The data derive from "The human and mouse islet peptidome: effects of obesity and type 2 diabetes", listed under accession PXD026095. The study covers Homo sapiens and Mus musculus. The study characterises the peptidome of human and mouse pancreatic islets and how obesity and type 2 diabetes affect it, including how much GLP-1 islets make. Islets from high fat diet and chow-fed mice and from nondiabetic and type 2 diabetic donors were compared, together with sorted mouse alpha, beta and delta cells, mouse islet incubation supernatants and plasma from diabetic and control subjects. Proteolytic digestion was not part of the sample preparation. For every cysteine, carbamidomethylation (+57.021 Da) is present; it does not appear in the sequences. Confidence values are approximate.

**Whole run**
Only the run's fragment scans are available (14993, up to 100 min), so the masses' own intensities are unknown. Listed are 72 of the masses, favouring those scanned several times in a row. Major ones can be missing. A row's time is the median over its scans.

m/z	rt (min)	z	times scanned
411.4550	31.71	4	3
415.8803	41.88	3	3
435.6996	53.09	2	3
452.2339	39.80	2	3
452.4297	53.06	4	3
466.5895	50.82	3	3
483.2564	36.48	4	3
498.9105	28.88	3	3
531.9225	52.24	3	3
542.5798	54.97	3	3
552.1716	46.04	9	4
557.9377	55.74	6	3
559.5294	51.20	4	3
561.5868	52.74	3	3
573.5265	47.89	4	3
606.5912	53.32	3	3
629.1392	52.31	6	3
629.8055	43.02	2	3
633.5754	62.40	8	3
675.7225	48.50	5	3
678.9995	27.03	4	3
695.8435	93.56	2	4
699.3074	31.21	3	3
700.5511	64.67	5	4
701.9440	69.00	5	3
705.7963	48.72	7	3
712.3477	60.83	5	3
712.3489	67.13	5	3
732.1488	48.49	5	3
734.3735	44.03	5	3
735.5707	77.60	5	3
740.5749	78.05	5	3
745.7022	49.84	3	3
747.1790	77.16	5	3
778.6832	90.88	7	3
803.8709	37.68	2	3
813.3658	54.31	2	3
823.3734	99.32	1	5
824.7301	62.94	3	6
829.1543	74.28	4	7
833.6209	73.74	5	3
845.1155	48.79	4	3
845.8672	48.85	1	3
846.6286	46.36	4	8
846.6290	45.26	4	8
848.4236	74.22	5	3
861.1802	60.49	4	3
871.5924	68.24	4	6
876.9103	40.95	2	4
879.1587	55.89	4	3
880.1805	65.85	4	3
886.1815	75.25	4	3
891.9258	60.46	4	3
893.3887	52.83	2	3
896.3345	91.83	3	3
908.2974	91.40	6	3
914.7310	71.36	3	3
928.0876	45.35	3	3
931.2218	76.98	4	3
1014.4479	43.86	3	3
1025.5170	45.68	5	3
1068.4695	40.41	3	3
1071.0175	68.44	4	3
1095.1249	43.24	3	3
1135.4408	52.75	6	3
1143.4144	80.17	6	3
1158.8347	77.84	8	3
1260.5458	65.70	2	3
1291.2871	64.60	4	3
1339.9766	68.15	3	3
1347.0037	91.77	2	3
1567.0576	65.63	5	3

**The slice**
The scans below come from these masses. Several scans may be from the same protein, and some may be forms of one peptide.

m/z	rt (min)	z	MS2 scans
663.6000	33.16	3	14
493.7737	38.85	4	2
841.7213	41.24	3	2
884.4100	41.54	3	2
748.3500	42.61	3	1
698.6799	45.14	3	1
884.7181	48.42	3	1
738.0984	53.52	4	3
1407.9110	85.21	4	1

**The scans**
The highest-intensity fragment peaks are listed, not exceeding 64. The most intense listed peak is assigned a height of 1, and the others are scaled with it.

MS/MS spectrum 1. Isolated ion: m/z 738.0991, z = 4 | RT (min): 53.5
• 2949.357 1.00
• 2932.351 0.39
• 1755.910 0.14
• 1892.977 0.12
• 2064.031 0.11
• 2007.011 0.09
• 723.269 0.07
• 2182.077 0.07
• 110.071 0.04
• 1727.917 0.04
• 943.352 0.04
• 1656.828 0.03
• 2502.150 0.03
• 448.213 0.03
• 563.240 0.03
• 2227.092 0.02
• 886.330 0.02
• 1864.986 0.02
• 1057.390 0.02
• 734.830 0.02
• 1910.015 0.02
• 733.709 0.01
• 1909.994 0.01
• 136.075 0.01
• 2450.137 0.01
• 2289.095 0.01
Likeliest peptide: [Gln->pyro-Glu]-QEELCLARQYRLIVHNGYCDGRSE (0.90)
From: Retinol-binding protein 4 (RBP4, P02753, Homo sapiens)
Identified fragments: 110.071 Imm-H, 136.075 Imm-Y, 448.213 y4, 563.240 y5, 723.269 y6, 886.330 y7, 943.352 y8, 1057.390 y9, 1656.828 b13, 1727.917 a14, 1755.910 b14, 1864.986 a15, 1892.977 b15, 2007.011 b16, 2064.031 b17, 2227.092 b18, 2450.137 y20-NH3, 2502.150 b20, 2949.357 parent

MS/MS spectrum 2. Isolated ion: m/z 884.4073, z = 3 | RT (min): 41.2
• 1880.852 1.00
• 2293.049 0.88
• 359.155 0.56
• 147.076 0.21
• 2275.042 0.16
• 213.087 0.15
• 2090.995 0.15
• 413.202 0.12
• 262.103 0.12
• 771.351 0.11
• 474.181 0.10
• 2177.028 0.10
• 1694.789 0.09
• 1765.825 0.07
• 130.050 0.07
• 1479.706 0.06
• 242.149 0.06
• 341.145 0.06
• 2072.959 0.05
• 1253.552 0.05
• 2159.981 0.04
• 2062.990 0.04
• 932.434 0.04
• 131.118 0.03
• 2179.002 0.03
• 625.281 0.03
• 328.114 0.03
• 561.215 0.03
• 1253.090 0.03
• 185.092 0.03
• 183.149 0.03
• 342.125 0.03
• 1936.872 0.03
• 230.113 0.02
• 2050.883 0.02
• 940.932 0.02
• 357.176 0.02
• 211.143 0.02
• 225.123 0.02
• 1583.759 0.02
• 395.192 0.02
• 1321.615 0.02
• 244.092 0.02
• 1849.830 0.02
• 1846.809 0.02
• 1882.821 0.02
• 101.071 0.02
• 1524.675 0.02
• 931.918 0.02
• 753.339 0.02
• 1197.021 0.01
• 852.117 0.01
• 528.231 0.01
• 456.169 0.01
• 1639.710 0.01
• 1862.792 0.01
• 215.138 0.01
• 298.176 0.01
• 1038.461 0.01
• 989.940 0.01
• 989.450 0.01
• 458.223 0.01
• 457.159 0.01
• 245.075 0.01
Likeliest peptide: LQDTEEKSRSFSASQADPLSDPDQ (0.99)
From: Pro-glucagon (GCG, P01275, Homo sapiens)
Identified fragments: 101.071 Imm-Q, 130.050 y1-NH3, 147.076 y1, 183.149 internal PL-CO, 185.092 internal DP-CO, 211.143 internal PL, 213.087 internal DP, 225.123 b2-NH3, 242.149 b2, 244.092 y2-H2O, 245.075 y2-NH3, 262.103 y2, 298.176 internal PLS, 328.114 internal DPD, 341.145 y3-H2O, 342.125 y3-NH3, 357.176 b3, 359.155 y3, 413.202 internal DPLS, 456.169 y4-H2O, 457.159 y4-NH3, 458.223 b4, 474.181 y4, 561.215 y5, 625.281 internal PLSDPD, 753.339 y7-H2O, 771.351 y7, 931.918 b17-H2O++, 940.932 b17++, 989.450 b18++, 1197.021 y22-NH3++, 1479.706 b13, 1694.789 b15, 1765.825 b16, 1880.852 b17, 2062.990 a19, 2072.959 b19-H2O, 2090.995 b19, 2275.042 b21-H2O, 2293.049 b21

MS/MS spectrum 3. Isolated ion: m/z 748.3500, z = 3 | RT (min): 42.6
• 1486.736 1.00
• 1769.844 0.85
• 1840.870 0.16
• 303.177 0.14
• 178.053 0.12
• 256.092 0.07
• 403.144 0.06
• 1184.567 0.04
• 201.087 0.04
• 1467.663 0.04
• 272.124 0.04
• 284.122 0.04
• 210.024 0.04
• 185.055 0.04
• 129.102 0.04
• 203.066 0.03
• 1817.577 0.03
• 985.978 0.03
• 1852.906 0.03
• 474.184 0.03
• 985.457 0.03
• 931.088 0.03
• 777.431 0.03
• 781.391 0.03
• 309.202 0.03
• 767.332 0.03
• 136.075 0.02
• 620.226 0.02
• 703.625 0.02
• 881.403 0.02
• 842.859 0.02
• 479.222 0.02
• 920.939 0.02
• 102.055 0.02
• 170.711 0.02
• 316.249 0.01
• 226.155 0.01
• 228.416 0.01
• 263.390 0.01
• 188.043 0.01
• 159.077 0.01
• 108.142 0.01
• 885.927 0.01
Likeliest peptide: DSAEAPADPFAVPEGRSQDARG (0.90)
From: Type-1 angiotensin II receptor-associated protein (AGTRAP, Q6RW13, Homo sapiens)
Identified fragments: 102.055 Imm-E, 159.077 internal SA, 185.055 b2-H2O, 201.087 internal AE, 203.066 b2, 256.092 b3-H2O, 272.124 internal AEA, 284.122 internal PAD, 303.177 y3, 403.144 b4, 474.184 b5, 479.222 y9-H2O++, 920.939 y18++, 985.457 y19++, 1486.736 y14, 1769.844 y17, 1840.870 y18

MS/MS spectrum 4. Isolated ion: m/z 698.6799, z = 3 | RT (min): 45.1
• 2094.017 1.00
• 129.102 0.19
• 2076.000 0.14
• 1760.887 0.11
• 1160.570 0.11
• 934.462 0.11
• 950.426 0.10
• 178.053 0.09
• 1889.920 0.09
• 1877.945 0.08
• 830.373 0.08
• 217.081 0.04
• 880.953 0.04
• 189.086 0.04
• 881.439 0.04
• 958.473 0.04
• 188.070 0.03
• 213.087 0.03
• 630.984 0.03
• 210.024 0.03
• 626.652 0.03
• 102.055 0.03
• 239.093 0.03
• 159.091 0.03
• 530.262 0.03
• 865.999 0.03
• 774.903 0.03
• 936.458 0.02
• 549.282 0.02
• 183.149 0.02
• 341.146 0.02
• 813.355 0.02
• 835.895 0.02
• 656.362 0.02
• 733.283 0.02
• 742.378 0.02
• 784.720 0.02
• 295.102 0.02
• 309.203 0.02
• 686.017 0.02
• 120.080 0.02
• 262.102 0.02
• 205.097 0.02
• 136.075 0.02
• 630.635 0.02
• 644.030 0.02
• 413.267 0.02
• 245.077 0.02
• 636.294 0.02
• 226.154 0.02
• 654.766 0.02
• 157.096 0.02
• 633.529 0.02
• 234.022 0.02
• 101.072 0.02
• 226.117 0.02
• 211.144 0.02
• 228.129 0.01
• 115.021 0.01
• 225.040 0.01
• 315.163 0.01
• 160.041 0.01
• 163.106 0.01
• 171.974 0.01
Likeliest peptide: SEVIRAYDTTKQRPDEW (0.99)
From: Phospholipid-transporting ATPase IA (ATP8A1, Q9Y2Q0, Homo sapiens)
Identified fragments: 101.072 Imm-Q, 102.055 Imm-E, 136.075 Imm-Y, 159.091 Imm-W, 189.086 a2, 205.097 y1, 217.081 b2, 530.262 y8++, 626.652 y15+++, 656.362 b6, 774.903 b13++, 813.355 y6-NH3, 830.373 y6, 880.953 b15++, 881.439 y14-NH3++, 934.462 b8, 936.458 b16-H2O++, 958.473 y7, 1160.570 y9, 1760.887 b15, 1877.945 y15, 1889.920 b16, 2094.017 parent

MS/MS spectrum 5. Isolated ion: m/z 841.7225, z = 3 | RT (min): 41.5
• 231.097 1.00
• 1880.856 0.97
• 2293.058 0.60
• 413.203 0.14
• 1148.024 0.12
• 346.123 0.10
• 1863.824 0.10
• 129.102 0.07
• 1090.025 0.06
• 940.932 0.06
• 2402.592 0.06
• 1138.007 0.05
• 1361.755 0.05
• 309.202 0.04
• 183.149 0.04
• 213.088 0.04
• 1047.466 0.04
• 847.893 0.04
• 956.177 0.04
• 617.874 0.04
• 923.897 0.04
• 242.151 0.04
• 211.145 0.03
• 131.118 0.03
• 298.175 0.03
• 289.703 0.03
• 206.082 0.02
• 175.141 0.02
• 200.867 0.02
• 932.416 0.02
Against scan 2, this peptide measures about 128.05 Da lighter. The peaks in common include scan 2's b2, b17, b17++ and b21. Shifted by that mass: that scan's y3 to 231.097 (y2 here), y4 to 346.123 (y3 here).
Likeliest peptide: LQDTEEKSRSFSASQADPLSDPD (0.60); alternatively none of these (0.40)
From: Pro-glucagon (GCG, P01275, Homo sapiens), if the peptide is right
Identified fragments: 183.149 internal PL-CO, 211.145 internal PL, 213.088 y2-H2O, 231.097 y2, 242.151 b2, 298.175 internal PLS, 346.123 y3, 413.203 internal DPLS, 847.893 b15++, 932.416 b17-NH3++, 940.932 b17++, 1863.824 b17-NH3, 1880.856 b17, 2293.058 b21

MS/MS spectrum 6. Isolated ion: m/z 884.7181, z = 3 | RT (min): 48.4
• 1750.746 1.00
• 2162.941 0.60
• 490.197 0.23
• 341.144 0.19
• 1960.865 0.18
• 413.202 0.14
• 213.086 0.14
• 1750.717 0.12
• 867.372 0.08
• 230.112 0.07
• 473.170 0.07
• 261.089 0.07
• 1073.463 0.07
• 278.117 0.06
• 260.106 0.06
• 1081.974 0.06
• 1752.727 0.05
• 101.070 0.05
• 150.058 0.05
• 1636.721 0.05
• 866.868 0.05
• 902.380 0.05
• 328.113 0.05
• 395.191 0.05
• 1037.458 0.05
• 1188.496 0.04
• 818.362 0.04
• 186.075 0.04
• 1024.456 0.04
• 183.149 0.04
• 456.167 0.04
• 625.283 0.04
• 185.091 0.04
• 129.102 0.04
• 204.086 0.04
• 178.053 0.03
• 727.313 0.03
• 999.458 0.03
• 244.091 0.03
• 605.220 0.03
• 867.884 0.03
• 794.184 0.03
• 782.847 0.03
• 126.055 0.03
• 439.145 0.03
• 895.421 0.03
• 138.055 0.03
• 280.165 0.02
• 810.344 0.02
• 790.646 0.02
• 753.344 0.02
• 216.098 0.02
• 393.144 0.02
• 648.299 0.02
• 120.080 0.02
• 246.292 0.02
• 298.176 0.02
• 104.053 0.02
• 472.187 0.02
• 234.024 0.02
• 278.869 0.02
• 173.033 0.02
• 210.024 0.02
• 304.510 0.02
Likeliest peptide: [Gln->pyro-Glu]-QDTEEKSRSFSASQADPLSDPDQM (0.90)
From: Pro-glucagon (GCG, P01275, Homo sapiens)
Identified fragments: 101.070 Imm-Q, 104.053 Imm-M, 120.080 Imm-F, 150.058 y1, 185.091 internal DP-CO, 213.086 internal DP, 216.098 internal SQ, 244.091 internal DQ, 260.106 y2-H2O, 261.089 y2-NH3, 278.117 y2, 280.165 internal PLS-H2O, 298.176 internal PLS, 328.113 b3, 341.144 internal PDQ, 393.144 y3, 413.202 internal DPLS, 439.145 b4-H2O, 456.167 internal DPDQ, 472.187 y4-H2O, 473.170 y4-NH3, 490.197 y4, 605.220 y5, 625.283 internal PLSDPD, 782.847 b14++, 818.362 b15++, 866.868 b16-H2O++, 867.372 b16-NH3++, 902.380 y8, 1024.456 b19++, 1073.463 b20-NH3++, 1081.974 b20++, 1750.746 b16, 1960.865 b18, 2162.941 b20

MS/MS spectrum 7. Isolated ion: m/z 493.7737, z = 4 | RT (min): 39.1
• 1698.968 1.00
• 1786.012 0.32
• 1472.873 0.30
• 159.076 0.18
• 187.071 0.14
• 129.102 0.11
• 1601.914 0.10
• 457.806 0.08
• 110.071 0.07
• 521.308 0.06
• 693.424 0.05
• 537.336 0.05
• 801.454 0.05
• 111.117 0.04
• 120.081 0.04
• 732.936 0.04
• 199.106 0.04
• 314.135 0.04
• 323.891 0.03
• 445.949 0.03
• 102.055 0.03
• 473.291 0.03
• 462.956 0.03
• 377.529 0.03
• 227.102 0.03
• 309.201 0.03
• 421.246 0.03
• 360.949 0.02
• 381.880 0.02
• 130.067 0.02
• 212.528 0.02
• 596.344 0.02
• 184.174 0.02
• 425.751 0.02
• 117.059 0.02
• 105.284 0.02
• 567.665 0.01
Likeliest peptide: DASPESPSKKGPIPIRRH (0.90)
From: Neuroendocrine secretory protein 55 (GNAS, O95467, Homo sapiens)
Identified fragments: 102.055 Imm-E, 110.071 Imm-H, 159.076 a2, 187.071 b2, 199.106 internal PE-CO, 227.102 internal PE, 314.135 internal SPE, 473.291 y8++, 537.336 y9++, 693.424 y12++, 801.454 y14++, 1472.873 y13, 1601.914 y14, 1698.968 y15, 1786.012 y16

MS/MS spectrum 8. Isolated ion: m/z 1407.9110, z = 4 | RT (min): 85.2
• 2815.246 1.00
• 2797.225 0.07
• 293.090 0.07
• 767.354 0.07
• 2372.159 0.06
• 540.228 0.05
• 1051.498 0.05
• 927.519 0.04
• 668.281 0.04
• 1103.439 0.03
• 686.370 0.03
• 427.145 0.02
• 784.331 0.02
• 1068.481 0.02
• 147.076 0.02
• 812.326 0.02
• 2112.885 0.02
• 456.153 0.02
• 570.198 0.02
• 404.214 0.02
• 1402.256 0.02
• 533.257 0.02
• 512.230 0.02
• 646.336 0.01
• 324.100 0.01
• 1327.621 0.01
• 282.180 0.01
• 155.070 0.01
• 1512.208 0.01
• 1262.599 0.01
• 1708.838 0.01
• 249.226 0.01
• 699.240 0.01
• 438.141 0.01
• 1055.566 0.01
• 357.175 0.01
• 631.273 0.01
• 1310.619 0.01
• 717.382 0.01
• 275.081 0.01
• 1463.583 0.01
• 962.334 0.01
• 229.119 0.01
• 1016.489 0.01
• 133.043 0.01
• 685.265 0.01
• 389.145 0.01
Likeliest peptide: unidentified

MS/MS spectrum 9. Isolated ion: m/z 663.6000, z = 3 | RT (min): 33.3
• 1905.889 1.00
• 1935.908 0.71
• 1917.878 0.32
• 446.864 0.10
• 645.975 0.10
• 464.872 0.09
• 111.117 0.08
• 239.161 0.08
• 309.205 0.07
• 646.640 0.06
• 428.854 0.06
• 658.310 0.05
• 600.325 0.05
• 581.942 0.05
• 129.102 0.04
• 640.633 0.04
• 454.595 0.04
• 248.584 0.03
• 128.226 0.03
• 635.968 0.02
Likeliest peptide: no peptide assigned

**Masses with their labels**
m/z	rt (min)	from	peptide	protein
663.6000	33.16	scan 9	unlabelled	-
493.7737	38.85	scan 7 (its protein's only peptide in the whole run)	DASPESPSKKGPIPIRRH	GNAS (rests on one peptide)
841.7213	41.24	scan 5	LQDTEEKSRSFSASQADPLSDPD (uncertain)	GCG, if the peptide is right
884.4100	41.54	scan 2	LQDTEEKSRSFSASQADPLSDPDQ	GCG
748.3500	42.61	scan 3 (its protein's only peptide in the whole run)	DSAEAPADPFAVPEGRSQDARG	AGTRAP (rests on one peptide)
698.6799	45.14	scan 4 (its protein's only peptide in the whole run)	SEVIRAYDTTKQRPDEW	ATP8A1 (rests on one peptide)
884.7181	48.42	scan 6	[Gln->pyro-Glu]-QDTEEKSRSFSASQADPLSDPDQM	GCG
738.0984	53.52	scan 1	[Gln->pyro-Glu]-QEELCLARQYRLIVHNGYCDGRSE	RBP4
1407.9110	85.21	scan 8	unlabelled	-

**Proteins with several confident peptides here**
- Scans 2 and 6: 2 peptides of Pro-glucagon (GCG, P01275, Homo sapiens). These scans cover residues 23-47 of its 180 residues. Scan 5 may belong here too.